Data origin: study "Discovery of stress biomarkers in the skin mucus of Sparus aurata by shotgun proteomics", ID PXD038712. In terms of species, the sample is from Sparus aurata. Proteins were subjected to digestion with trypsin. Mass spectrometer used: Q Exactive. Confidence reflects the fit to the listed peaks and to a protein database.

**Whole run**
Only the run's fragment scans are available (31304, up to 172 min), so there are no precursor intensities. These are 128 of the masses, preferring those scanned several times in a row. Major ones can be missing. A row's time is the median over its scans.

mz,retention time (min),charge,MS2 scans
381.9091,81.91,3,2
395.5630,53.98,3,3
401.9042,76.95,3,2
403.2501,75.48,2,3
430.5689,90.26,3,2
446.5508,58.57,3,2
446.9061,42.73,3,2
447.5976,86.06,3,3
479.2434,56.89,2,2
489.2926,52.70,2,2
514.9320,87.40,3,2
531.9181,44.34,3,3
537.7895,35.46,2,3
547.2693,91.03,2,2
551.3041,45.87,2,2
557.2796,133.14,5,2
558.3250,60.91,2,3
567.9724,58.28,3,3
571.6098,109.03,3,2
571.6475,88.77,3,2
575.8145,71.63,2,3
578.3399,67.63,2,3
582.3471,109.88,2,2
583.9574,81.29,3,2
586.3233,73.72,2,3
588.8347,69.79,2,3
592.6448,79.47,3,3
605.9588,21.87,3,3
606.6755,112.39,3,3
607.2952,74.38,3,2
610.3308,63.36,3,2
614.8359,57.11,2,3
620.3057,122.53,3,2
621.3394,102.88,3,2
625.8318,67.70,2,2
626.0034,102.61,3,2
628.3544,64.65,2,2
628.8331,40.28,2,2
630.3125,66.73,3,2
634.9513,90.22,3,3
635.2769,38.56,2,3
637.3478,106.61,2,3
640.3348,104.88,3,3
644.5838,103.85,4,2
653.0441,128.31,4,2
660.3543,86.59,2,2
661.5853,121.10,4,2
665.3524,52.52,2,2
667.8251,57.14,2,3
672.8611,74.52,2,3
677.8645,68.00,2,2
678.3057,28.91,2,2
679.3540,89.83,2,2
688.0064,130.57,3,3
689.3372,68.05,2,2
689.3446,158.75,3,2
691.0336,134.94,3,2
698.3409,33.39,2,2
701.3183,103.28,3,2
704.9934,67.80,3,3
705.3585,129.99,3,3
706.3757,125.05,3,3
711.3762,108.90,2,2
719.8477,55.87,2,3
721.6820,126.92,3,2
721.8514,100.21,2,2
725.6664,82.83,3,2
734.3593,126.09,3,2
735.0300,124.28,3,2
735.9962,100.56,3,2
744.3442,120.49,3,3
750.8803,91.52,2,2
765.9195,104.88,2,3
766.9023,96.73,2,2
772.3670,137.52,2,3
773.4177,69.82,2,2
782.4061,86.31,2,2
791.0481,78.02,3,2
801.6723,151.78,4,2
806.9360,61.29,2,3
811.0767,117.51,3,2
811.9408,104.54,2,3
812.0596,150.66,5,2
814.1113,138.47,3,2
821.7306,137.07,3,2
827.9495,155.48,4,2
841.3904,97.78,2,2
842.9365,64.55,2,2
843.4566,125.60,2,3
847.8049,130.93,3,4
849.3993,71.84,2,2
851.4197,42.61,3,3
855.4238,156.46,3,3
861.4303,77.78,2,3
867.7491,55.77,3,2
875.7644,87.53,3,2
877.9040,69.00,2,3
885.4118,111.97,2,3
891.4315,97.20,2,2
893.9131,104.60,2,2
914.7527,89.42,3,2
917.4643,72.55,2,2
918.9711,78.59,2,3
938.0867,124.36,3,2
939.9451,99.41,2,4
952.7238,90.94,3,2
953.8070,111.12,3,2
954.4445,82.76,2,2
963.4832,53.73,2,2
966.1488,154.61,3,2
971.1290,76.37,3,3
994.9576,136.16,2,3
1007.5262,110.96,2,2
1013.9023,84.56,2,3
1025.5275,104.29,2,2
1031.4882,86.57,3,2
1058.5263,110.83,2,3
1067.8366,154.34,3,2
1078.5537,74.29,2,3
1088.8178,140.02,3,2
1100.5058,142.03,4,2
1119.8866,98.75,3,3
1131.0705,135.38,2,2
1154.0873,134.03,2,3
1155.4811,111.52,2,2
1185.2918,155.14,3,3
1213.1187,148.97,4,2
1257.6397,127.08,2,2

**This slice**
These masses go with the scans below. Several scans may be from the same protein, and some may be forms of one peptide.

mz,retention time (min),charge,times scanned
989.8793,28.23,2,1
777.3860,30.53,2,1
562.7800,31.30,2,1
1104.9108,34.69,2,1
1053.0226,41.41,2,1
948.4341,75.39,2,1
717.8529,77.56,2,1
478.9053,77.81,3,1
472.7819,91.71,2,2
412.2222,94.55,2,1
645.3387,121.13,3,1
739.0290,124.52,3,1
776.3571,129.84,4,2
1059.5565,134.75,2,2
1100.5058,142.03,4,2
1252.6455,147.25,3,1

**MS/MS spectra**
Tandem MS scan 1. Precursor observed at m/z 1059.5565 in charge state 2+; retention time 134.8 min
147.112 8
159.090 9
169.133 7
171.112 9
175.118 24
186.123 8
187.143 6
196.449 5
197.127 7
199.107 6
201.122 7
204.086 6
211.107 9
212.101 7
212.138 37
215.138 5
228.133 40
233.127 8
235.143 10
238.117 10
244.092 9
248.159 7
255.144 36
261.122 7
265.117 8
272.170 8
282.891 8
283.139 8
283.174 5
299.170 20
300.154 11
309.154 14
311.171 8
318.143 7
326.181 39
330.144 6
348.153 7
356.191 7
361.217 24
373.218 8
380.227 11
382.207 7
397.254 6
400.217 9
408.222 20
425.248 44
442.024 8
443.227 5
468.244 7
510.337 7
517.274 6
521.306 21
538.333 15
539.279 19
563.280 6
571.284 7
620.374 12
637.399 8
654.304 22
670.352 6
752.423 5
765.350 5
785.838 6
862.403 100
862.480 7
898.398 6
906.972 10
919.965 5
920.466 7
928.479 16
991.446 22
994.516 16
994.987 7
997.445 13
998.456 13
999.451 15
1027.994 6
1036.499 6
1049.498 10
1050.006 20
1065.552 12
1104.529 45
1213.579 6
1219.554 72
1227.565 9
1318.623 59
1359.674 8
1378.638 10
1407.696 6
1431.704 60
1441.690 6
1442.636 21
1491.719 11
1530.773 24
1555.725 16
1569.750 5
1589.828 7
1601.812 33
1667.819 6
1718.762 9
First choice: YVPRAVLVDLEPGTMDSVR with an M+1 precursor
Assignment confidence: 0.99
Identified fragments: 862.403 is y8; 1219.554 is y11; 1431.704 is y13; 1318.623 is y12; 1104.529 is y10; 1601.812 is y15; 175.118 is y1; 361.217 is y3; 1530.773 is y14; 991.446 is y9; 235.143 is a2; 765.350 is y7

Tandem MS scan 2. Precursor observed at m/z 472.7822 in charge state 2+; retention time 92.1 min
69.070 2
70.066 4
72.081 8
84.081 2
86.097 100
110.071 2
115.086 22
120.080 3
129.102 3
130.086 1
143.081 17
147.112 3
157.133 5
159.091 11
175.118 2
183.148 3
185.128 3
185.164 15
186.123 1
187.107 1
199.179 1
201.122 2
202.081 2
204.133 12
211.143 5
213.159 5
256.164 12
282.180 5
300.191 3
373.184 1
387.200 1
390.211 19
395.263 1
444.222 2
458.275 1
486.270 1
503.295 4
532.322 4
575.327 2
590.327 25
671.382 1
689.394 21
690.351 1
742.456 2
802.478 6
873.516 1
First choice: AAIVSLWGK
Assignment confidence: 0.99
Identified fragments: 86.097 is L/I immonium; 590.327 is y5; 115.086 is a2; 689.394 is y6; 390.211 is y3; 143.081 is b2; 185.164 is int. IV-CO; 256.164 is b3; 204.133 is y2; 159.091 is W immonium; 72.081 is V immonium; 802.478 is y7; 157.133 is int. AI-CO; 213.159 is int. IV; 282.180 is int. IVS-H2O; 503.295 is y4; 147.112 is y1; 129.102 is y1-H2O; 185.128 is int. AI; 300.191 is int. IVS; 84.081 is K-NH3 immonium; 201.122 is int. SL; 444.222 is int. SLWG; 130.086 is y1-NH3; 187.107 is y2-NH3; 387.200 is int. SLW; 186.123 is y2-H2O; 486.270 is y4-NH3; 671.382 is y6-H2O; 873.516 is y8; 373.184 is y3-NH3

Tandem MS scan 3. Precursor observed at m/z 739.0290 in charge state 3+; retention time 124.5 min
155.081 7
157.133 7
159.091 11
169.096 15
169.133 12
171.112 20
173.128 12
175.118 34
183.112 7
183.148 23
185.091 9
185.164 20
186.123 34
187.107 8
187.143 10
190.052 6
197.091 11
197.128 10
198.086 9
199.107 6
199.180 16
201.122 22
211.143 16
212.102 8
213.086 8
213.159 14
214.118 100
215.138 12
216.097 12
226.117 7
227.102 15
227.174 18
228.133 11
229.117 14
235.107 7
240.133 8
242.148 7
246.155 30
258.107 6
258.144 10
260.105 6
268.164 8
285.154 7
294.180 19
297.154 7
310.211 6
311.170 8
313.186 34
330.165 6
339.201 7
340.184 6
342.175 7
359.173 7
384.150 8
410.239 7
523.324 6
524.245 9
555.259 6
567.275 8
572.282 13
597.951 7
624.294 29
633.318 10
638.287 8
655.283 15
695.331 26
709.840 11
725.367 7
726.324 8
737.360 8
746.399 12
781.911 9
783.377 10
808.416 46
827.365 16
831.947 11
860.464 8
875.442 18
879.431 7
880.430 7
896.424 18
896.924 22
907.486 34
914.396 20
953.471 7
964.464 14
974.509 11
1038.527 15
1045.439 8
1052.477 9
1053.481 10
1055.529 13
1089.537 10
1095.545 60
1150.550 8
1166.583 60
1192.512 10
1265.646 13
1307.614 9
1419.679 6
First choice: LVNTINPGGRFMSTAMYDAR with an M+1 precursor
Assignment confidence: 0.55
Other possibilities: LVNTIN(+0.98)PGGRFMSTAMYDAR - 0.30
Identified fragments, assuming the first: 175.118 is y1; 246.155 is y2; 185.164 is a2; 914.396 is y8; 827.365 is y7; 655.283 is y5; 213.159 is b2; 1192.512 is y10; 524.245 is y4; 1045.439 is y9; 726.324 is y6; 410.239 is b4-H2O; 523.324 is b5-H2O

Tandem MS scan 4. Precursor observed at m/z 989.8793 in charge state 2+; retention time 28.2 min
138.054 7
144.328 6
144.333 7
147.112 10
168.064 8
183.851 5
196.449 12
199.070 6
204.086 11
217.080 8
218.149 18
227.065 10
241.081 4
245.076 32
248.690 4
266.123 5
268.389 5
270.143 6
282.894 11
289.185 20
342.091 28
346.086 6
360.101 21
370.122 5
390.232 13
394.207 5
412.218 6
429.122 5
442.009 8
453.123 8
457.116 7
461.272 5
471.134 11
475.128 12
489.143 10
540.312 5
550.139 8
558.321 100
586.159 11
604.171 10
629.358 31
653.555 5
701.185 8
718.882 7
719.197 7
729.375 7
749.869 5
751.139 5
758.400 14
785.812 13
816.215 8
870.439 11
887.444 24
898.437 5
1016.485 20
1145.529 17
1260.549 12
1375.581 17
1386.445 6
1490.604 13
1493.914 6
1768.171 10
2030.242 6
First choice: EDDEDDDEEEEAPATAAK
Assignment confidence: 0.99
Identified fragments: 558.321 is y6; 245.076 is b2; 629.358 is y7; 342.091 is b3-H2O; 887.444 is y9; 360.101 is b3; 289.185 is y3; 1016.485 is y10; 218.149 is y2; 1145.529 is y11; 1375.581 is y13; 758.400 is y8; 390.232 is y4; 1490.604 is y14; 1260.549 is y12; 475.128 is int. DDED; 586.159 is b5-H2O; 471.134 is b4-H2O; 489.143 is b4; 147.112 is y1; 604.171 is b5; 227.065 is b2-H2O; 816.215 is b7-H2O; 701.185 is b6-H2O; 217.080 is a2; 719.197 is b6; 270.143 is int. PAT; 412.218 is int. PATAA; 346.086 is int. DDD; 540.312 is y6-H2O; 461.272 is y5

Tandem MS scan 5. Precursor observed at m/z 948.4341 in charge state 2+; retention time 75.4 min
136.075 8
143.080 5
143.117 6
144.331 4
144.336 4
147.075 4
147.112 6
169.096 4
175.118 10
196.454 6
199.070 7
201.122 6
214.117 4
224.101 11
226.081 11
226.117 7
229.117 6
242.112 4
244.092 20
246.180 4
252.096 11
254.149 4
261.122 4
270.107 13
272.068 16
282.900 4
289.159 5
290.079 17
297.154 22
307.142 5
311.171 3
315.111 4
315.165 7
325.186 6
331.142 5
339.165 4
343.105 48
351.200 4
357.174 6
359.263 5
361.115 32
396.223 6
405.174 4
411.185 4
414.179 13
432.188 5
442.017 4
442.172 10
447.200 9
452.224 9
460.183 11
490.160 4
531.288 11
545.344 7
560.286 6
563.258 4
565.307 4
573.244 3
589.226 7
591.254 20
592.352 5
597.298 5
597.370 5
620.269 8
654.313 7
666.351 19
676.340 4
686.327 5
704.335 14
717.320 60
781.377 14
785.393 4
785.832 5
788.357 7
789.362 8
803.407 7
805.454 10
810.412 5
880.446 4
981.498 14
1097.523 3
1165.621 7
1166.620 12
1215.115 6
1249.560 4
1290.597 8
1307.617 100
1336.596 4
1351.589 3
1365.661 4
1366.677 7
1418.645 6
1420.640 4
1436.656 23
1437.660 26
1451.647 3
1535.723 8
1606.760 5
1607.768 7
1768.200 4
First choice: EC(+57.02)AVEPNDTVDTLYNR
Assignment confidence: 0.90
Identified fragments: 1307.617 is y11; 343.105 is b3-H2O; 361.115 is b3; 1437.660 is y12 iso1; 1436.656 is y12; 666.351 is y5; 290.079 is b2; 272.068 is b2-H2O; 781.377 is y6; 981.498 is y8; 460.183 is b4; 442.172 is b4-H2O; 175.118 is y1; 452.224 is y3; 1535.723 is y13; 1290.597 is y11-NH3; 136.075 is Y immonium; 589.226 is b5; 654.313 is y11^2; 1607.768 is y14 iso1; 1418.645 is y12-H2O; 229.117 is int. VE; 201.122 is int. TV; 331.142 is int. C(+57.02)AV; 289.159 is y2; 1606.760 is y14; 432.188 is a4; 565.307 is y4; 880.446 is y7

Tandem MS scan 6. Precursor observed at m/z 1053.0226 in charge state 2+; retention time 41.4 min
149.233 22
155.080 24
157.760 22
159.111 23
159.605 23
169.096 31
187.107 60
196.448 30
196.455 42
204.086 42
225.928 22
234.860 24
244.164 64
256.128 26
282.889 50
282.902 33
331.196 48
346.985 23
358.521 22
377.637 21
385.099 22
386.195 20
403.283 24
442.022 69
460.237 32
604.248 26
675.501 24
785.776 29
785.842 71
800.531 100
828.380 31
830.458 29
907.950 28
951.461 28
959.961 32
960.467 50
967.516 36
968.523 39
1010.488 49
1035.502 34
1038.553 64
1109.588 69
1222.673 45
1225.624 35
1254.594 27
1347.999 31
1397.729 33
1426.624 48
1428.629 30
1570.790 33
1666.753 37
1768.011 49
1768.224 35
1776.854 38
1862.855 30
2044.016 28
First choice: SVSSSSSSSSLAAHTVAVESPK
Assignment confidence: 0.90
Identified fragments: 1109.588 is y11; 1038.553 is y10; 244.164 is y2; 187.107 is b2; 960.467 is y20^2 iso1; 331.196 is y3; 1222.673 is y12; 968.523 is y9 iso1; 967.516 is y9; 1570.790 is y16; 959.961 is y20^2; 460.237 is y4; 169.096 is b2-H2O; 830.458 is y8; 951.461 is y20-NH3^2; 604.248 is b7-H2O; 256.128 is b3-H2O; 159.111 is a2

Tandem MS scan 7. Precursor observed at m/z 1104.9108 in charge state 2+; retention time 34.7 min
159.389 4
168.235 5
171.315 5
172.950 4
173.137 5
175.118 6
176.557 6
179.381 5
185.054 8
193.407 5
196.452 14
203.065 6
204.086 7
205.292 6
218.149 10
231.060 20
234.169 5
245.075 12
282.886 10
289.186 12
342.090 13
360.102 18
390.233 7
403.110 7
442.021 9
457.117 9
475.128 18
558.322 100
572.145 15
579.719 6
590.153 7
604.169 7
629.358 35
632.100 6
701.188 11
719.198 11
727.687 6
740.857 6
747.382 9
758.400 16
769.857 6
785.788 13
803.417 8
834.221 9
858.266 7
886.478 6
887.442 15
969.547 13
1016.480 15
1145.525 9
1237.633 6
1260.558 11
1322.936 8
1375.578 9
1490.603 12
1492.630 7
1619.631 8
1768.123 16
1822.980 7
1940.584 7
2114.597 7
Against scan 4, the neutral mass is about 230.06 Da heavier. Recurring here: that scan's y7, y8, y9, y10, y11, y12, y13 and y14. Shifted by that mass: that scan's b2 to 475.128 (b4 here), b3 to 590.153 (b5 here), b4 to 719.198 (b6 here), b5 to 834.221 (b7 here).
First choice: DDEDDEDDDEEEEAPATAAK
Assignment confidence: 0.99
Identified fragments: 558.322 is y6; 629.358 is y7; 231.060 is b2; 360.102 is b3; 475.128 is b4; 758.400 is y8; 887.442 is y9; 1016.480 is y10; 572.145 is b5-H2O; 342.090 is b3-H2O; 245.075 is int. DE; 289.186 is y3; 1490.603 is y14; 719.198 is b6; 701.188 is b6-H2O; 1260.558 is y12; 218.149 is y2; 457.117 is b4-H2O; 1145.525 is y11; 834.221 is b7; 1375.578 is y13; 590.153 is b5; 390.233 is y4; 203.065 is a2

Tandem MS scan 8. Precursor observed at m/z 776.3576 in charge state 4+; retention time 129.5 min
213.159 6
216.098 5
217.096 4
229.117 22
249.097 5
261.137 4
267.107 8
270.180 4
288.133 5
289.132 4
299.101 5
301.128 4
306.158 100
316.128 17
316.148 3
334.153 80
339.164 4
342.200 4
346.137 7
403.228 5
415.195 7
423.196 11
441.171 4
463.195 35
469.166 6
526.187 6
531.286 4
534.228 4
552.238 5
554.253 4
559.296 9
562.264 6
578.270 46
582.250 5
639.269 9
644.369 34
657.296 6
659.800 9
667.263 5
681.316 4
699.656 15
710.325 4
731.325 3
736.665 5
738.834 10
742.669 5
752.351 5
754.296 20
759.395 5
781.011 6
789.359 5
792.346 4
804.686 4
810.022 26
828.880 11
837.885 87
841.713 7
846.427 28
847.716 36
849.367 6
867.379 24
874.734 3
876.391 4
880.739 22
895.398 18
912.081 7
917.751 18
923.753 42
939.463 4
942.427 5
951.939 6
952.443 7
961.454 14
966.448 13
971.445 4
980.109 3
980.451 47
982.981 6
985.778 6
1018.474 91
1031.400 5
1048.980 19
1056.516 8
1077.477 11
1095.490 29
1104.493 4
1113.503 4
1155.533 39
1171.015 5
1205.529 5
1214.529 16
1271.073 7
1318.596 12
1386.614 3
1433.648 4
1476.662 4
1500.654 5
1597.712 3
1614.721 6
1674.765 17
First choice: FWEVISDEHGIDPTGTYHGDSDLQLDR
Assignment confidence: 0.99
Identified fragments: 306.158 is a2; 1018.474 is y9; 837.885 is y15^2; 334.153 is b2; 980.451 is y18^2; 578.270 is y10^2; 923.753 is y25^3; 1155.533 is y10; 847.716 is y23^3; 463.195 is b3; 644.369 is y5; 846.427 is y7; 810.022 is y22^3; 229.117 is int. EV; 880.739 is y24^3; 1048.980 is y19^2; 895.398 is y16^2; 316.128 is int. WE; 1674.765 is y15; 1214.529 is y22^2; 699.656 is y19^3; 961.454 is y8; 1318.596 is y11; 423.196 is int. HGID; 828.880 is y15-H2O^2; 738.834 is y13^2; 659.800 is y11^2; 267.107 is int. EH; 952.443 is y17^2 iso1; 415.195 is int. WEV; 1271.073 is y23^2; 213.159 is int. VI; 469.166 is int. SDEH; 657.296 is int. PTGTYH; 781.011 is y21^3; 562.264 is b4; 985.778 is y26^3; 951.939 is y17^2; 403.228 is y3; 789.359 is y14^2; 288.133 is int. WE-CO; 759.395 is y6; 1205.529 is y22-H2O^2; 1171.015 is y21^2; 249.097 is int. EH-H2O; 742.669 is y20^3; 531.286 is y4; 1476.662 is y13; 1113.503 is y20^2; 971.445 is y18-H2O^2; 710.325 is y12^2; 301.128 is int. YH; 342.200 is int. EVI; 1104.493 is y20-H2O^2; 316.148 is int. ISD

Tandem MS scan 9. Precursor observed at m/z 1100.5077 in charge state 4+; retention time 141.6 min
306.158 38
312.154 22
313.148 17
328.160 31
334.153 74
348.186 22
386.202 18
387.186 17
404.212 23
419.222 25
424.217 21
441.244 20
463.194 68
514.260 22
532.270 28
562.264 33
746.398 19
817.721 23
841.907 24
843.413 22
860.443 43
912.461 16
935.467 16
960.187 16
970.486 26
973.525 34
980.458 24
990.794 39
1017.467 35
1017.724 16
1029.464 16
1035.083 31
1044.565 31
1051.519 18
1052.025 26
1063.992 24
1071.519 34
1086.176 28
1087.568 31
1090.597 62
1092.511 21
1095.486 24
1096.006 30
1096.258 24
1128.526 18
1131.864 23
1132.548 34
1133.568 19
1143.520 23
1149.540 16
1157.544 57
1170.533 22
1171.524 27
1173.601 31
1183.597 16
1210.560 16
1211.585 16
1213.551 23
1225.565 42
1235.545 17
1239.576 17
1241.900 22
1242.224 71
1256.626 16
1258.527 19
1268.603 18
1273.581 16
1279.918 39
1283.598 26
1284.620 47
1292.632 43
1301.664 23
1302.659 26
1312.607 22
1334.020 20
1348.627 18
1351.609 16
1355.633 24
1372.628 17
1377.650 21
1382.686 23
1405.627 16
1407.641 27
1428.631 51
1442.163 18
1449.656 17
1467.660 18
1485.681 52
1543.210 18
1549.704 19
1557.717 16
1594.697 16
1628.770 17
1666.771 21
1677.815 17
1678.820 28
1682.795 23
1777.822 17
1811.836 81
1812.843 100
First choice: FWEVISDEHGIDPTGTYHGDSDLQLDRINVYYNEASGGK with an M+1 precursor
Assignment confidence: 0.90
Identified fragments: 334.153 is b2; 463.194 is b3; 1157.544 is y21^2; 1485.681 is y27^2; 1428.631 is b12; 990.794 is y27^3; 306.158 is a2; 1071.519 is y19^2; 562.264 is b4; 1096.006 is parent-NH3^4; 970.486 is y17^2; 419.222 is y5; 1355.633 is y37^3; 1096.258 is parent-NH3^4 iso1; 1143.520 is b9; 817.721 is y22^3; 348.186 is y4; 1241.900 is y34^3; 1312.607 is y36^3; 1377.650 is y25-H2O^2; 1543.210 is y28^2

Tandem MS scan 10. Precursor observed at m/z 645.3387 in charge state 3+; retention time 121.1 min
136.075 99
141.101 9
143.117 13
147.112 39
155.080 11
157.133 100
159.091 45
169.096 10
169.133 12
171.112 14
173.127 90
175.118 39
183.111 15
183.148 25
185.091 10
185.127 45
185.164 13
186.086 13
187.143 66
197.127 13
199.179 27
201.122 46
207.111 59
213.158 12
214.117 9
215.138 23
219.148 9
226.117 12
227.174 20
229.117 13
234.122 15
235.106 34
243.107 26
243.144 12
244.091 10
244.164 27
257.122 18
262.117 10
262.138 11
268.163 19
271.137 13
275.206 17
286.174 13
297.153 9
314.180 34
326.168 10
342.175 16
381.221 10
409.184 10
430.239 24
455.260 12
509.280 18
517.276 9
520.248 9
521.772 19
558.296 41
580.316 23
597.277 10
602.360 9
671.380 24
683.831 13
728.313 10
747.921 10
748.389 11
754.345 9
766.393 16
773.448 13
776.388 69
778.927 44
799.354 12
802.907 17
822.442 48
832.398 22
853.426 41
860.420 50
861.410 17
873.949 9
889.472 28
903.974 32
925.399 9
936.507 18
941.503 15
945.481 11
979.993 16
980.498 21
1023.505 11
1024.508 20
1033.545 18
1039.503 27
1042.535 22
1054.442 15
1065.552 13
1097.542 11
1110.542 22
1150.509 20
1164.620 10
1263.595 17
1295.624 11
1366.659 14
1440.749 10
First choice: AGGGVLIAGQAWSWAGAHPK
Assignment confidence: 0.99
Identified fragments: 159.091 is W immonium; 853.426 is y8; 147.112 is y1; 314.180 is a5; 1039.503 is y9; 244.164 is y2; 243.107 is b4; 580.316 is y6; 1110.542 is y10; 509.280 is y5; 766.393 is y7; 342.175 is b5; 1366.659 is y13; 186.086 is b3; 683.831 is y13^2; 455.260 is b6; 1295.624 is y12; 381.221 is y3

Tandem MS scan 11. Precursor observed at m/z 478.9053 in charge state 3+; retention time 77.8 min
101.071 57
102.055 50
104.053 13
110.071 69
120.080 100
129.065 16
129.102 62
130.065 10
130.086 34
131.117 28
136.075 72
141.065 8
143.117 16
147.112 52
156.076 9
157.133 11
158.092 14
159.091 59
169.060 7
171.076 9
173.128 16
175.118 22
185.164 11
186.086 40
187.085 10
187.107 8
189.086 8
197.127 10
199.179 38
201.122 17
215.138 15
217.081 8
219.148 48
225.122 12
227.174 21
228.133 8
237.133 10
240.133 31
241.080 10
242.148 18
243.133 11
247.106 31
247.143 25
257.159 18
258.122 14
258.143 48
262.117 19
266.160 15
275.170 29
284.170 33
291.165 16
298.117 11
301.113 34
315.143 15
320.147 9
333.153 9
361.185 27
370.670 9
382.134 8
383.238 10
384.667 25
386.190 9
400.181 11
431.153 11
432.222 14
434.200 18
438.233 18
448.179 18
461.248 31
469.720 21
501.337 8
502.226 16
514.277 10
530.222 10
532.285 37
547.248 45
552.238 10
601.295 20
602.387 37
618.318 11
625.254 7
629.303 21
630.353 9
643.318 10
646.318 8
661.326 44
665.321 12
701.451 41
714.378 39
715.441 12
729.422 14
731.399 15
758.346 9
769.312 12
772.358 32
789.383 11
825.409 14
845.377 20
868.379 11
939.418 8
First choice: VFNADVQEAWQK
Assignment confidence: 0.99
Identified fragments: 120.080 is F immonium; 129.102 is y1-H2O; 159.091 is W immonium; 101.071 is Q immonium; 147.112 is y1; 102.055 is E immonium; 219.148 is a2; 258.143 is y2-NH3; 547.248 is b5; 661.326 is y5; 532.285 is y4; 301.113 is int. NAD; 130.086 is y1-NH3; 772.358 is y6-NH3; 461.248 is y3; 275.170 is y2; 361.185 is b3; 247.143 is b2; 257.159 is y2-H2O; 448.179 is int. FNAD; 432.222 is b4; 400.181 is int. NADV; 789.383 is y6; 618.318 is a6; 643.318 is y5-H2O; 530.222 is b5-NH3; 514.277 is y4-H2O; 333.153 is int. FNA; 386.190 is y6-H2O^2; 646.318 is b6

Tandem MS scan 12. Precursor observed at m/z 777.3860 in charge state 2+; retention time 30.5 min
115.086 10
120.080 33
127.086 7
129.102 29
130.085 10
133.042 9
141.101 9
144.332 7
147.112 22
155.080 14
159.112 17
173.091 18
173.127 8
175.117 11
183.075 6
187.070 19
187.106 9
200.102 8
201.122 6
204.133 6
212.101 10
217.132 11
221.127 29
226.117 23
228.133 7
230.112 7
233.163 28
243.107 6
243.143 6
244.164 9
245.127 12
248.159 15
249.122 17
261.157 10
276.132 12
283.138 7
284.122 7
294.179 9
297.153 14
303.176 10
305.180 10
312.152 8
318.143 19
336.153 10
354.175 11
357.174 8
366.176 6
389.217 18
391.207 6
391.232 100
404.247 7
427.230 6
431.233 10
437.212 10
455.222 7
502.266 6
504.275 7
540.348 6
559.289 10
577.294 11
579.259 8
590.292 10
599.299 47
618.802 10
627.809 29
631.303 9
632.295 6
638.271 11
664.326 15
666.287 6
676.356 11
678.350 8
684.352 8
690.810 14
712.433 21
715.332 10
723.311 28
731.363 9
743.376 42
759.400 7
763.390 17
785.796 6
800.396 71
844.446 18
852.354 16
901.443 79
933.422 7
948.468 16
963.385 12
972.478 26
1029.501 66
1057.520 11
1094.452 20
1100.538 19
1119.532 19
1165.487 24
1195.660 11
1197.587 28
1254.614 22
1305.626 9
First choice: GEIGPAGATGPSGAQGAR
Assignment confidence: 0.99
Identified fragments: 901.443 is y10; 800.396 is y9; 1029.501 is y12; 599.299 is y14^2; 743.376 is y8; 627.809 is y15^2; 1197.587 is y14; 972.478 is y11; 226.117 is int. GPA; 1254.614 is y15; 187.070 is b2; 1100.538 is y13; 297.153 is int. PAGA; 175.117 is y1; 303.176 is y3; 618.802 is y15-H2O^2; 431.233 is y4; 590.292 is y14-H2O^2; 559.289 is y6; 212.101 is int. GAT-H2O; 684.352 is y16^2; 357.174 is b4; 200.102 is int. AGA; 455.222 is int. PAGATG; 283.138 is int. GPAG; 230.112 is int. GAT; 502.266 is y5

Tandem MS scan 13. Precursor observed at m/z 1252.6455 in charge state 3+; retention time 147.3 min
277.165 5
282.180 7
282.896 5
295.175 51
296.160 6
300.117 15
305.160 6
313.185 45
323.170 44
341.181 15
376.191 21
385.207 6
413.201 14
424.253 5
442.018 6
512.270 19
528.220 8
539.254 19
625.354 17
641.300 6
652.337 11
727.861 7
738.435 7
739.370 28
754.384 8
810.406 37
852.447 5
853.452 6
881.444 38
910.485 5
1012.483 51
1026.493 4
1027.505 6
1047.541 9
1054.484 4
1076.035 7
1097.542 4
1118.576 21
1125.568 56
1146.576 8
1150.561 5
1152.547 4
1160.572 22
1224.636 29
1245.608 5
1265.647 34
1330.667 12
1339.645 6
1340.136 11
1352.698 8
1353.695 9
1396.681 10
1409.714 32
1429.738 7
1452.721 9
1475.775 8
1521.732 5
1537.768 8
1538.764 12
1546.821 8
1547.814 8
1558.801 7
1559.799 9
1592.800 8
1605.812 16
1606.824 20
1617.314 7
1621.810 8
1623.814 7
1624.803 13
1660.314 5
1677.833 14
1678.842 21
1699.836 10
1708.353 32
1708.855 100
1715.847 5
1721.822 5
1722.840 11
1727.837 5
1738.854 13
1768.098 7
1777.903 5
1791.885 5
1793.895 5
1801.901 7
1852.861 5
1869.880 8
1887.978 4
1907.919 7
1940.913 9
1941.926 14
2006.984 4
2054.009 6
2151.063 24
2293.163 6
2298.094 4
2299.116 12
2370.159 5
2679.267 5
First choice: GPSVPSDLVLIGDHAFPLAMNSQGQVLMAASLYGSGR
Assignment confidence: 0.90
Identified fragments: 1708.855 is y33^2 iso1; 1125.568 is y11; 1012.483 is y10; 313.185 is a4; 323.170 is b4-H2O; 881.444 is y9; 810.406 is y8; 1409.714 is y14; 1708.353 is y33^2; 1224.636 is y12; 739.370 is y7; 2151.063 is y21; 376.191 is y4; 1606.824 is b16 iso1; 539.254 is y5; 512.270 is int. PSDLV; 625.354 is int. PSDLVL; 1605.812 is b16; 300.117 is int. PSD; 341.181 is b4; 413.201 is int. PSDL; 1941.926 is y19 iso1; 1624.803 is y16; 1738.854 is y17; 1538.764 is y15 iso1; 1340.136 is y26^2 iso1; 1722.840 is y17-NH3 iso1; 652.337 is y6; 1699.836 is y33-NH3^2; 1452.721 is y28^2; 1353.695 is y13 iso1; 1940.913 is y19; 1352.698 is y13; 1869.880 is y18; 1537.768 is y15; 1558.801 is y30^2; 1076.035 is y21^2; 282.180 is int. PLA; 1027.505 is y20^2; 1339.645 is y26^2; 2054.009 is y20; 1721.822 is y17-NH3; 852.447 is b9; 1852.861 is y18-NH3

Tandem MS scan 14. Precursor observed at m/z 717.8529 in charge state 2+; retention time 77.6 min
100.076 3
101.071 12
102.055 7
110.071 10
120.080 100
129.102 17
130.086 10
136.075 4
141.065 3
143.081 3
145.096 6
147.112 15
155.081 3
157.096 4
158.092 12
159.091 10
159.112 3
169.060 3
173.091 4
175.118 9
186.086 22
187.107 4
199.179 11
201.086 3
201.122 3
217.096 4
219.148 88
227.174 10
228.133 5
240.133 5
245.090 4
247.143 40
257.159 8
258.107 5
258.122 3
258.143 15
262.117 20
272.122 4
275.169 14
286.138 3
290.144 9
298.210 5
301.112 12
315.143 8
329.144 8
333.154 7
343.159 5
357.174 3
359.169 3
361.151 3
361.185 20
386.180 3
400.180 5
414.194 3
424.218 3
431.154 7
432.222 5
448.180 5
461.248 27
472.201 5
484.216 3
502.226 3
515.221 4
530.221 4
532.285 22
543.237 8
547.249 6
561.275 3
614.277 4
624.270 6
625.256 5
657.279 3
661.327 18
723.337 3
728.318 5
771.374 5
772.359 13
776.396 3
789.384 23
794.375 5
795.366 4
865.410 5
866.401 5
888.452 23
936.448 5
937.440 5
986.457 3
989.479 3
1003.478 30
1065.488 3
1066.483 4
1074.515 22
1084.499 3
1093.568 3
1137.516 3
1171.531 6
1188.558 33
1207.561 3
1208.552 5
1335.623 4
The same neutral mass as scan 11, at another charge and at about the same time. The peaks in common include that scan's b4, b5, y1, y2, y3, y4, y5 and y6.
First choice: VFNADVQEAWQK
Assignment confidence: 0.99
Identified fragments: 120.080 is F immonium; 219.148 is a2; 247.143 is b2; 1188.558 is y10; 1003.478 is y8; 461.248 is y3; 789.384 is y6; 888.452 is y7; 532.285 is y4; 186.086 is int. NA; 1074.515 is y9; 262.117 is int. FN; 361.185 is b3; 661.327 is y5; 129.102 is y1-H2O; 147.112 is y1; 258.143 is y2-NH3; 275.169 is y2; 772.359 is y6-NH3; 101.071 is Q immonium; 158.092 is int. NA-CO; 301.112 is int. NAD; 159.091 is W immonium; 130.086 is y1-NH3; 257.159 is y2-H2O; 315.143 is int. WQ; 329.144 is int. QEA; 333.154 is int. FNA; 102.055 is E immonium; 1171.531 is y10-NH3; 547.249 is b5; 400.180 is int. NADV; 258.107 is int. QE; 771.374 is y6-H2O; 343.159 is int. DVQ; 228.133 is int. VQ; 448.180 is int. FNAD; 432.222 is b4; 472.201 is int. DVQE; 173.091 is int. EA-CO; 530.221 is b5-NH3; 1335.623 is y11; 515.221 is int. QEAW; 357.174 is int. VQE; 201.086 is int. EA; 258.122 is int. AW; 386.180 is int. AWQ; 414.194 is int. ADVQ; 286.138 is int. ADV; 986.457 is y8-NH3

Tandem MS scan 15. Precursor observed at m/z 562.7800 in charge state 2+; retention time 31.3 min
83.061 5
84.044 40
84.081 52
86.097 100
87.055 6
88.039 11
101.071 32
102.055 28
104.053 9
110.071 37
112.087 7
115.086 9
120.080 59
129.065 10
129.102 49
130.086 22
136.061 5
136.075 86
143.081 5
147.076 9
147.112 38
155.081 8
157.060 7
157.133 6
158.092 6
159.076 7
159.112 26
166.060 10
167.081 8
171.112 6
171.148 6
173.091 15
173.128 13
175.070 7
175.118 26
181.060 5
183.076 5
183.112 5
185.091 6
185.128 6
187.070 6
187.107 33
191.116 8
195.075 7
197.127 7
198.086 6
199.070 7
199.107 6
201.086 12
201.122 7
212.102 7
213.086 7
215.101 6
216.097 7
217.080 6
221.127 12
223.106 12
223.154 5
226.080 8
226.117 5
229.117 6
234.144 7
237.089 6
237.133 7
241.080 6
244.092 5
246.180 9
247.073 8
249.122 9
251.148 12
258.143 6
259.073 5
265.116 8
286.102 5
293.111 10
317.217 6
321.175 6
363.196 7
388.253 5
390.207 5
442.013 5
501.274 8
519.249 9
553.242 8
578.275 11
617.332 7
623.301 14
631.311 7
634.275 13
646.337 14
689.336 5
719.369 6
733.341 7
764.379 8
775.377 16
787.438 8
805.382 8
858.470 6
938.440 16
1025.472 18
First choice: VSYEEEAAVK
Assignment confidence: 0.99
Identified fragments: 136.075 is Y immonium; 84.081 is K-NH3 immonium; 129.102 is y1-H2O; 84.044 is E-H2O immonium; 147.112 is y1; 187.107 is b2; 102.055 is E immonium; 159.112 is a2; 130.086 is y1-NH3; 1025.472 is y9; 938.440 is y8; 775.377 is y7; 646.337 is y6; 246.180 is y2; 317.217 is y3; 388.253 is y4

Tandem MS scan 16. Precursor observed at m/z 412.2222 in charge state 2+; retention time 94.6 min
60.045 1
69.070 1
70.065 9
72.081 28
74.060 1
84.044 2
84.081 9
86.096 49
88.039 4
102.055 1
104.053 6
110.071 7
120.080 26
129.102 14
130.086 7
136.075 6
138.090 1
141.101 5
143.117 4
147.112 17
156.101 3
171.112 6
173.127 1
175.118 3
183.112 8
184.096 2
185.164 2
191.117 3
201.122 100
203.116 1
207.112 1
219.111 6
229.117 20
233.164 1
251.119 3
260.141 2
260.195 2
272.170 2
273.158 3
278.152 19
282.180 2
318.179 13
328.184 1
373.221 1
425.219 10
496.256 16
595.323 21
First choice: DLVAFMK
Assignment confidence: 0.99
Identified fragments: 201.122 is a2; 86.096 is L/I immonium; 72.081 is V immonium; 120.080 is F immonium; 595.323 is y5; 229.117 is b2; 278.152 is y2; 147.112 is y1; 496.256 is y4; 129.102 is y1-H2O; 318.179 is int. VAF; 425.219 is y3; 84.081 is K-NH3 immonium; 130.086 is y1-NH3; 219.111 is int. AF; 104.053 is M immonium; 171.112 is int. VA; 143.117 is int. VA-CO; 88.039 is a1; 191.117 is int. AF-CO; 260.141 is y2-H2O; 328.184 is b3

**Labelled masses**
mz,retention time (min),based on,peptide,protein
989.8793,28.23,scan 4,EDDEDDDEEEEAPATAAK,ncl
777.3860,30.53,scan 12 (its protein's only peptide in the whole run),GEIGPAGATGPSGAQGAR,COL1A2 (rests on one peptide)
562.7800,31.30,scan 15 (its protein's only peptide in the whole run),VSYEEEAAVK,si:ch211-197h24.6 (rests on one peptide)
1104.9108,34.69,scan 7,DDEDDEDDDEEEEAPATAAK,ncl
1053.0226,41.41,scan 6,SVSSSSSSSSLAAHTVAVESPK,aspscr1
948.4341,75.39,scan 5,EC(+57.02)AVEPNDTVDTLYNR,ALDH1L2
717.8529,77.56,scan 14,VFNADVQEAWQK,a variant or close relative of HBE1
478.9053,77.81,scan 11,VFNADVQEAWQK,a variant or close relative of HBE1
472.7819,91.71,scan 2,AAIVSLWGK,HBE1
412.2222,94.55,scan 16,DLVAFMK,Si:ch211-210b2.2 (A0A671TIB5)
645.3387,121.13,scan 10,AGGGVLIAGQAWSWAGAHPK,Si:ch211-210b2.2 (A0A671TIB5)
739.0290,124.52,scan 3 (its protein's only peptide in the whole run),LVNTINPGGRFMSTAMYDAR with an M+1 precursor (uncertain),UPF1 (rests on one peptide)
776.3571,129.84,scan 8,FWEVISDEHGIDPTGTYHGDSDLQLDR,tubb2b
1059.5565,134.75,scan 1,YVPRAVLVDLEPGTMDSVR with an M+1 precursor,tubb2b
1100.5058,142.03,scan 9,FWEVISDEHGIDPTGTYHGDSDLQLDRINVYYNEASGGK with an M+1 precursor,tubb2b
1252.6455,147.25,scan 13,GPSVPSDLVLIGDHAFPLAMNSQGQVLMAASLYGSGR,Si:ch211-210b2.2 (A0A671TIB5)

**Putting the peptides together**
- Scans 1, 8 and 9: 3 peptides of Tubulin/FtsZ GTPase domain-containing protein (tubb2b, A0A671YTM8). These scans cover residues 20-77 of its 117 residues.
- Scans 2, 11 and 14: 2 peptides of Ba1 globin, like (HBE1, A0A671UR14) or of its close relatives.
- Scans 4 and 7: 2 peptides of Nucleolin (ncl, A0A671Z3U5). These scans cover residues 227-246 of its 694 residues.
- Scans 10, 13 and 16: 3 peptides of Si:ch211-210b2.2 (LOC115569421, A0A671TIB5). These scans cover residues 28-64 and 146-172 of its 918 residues.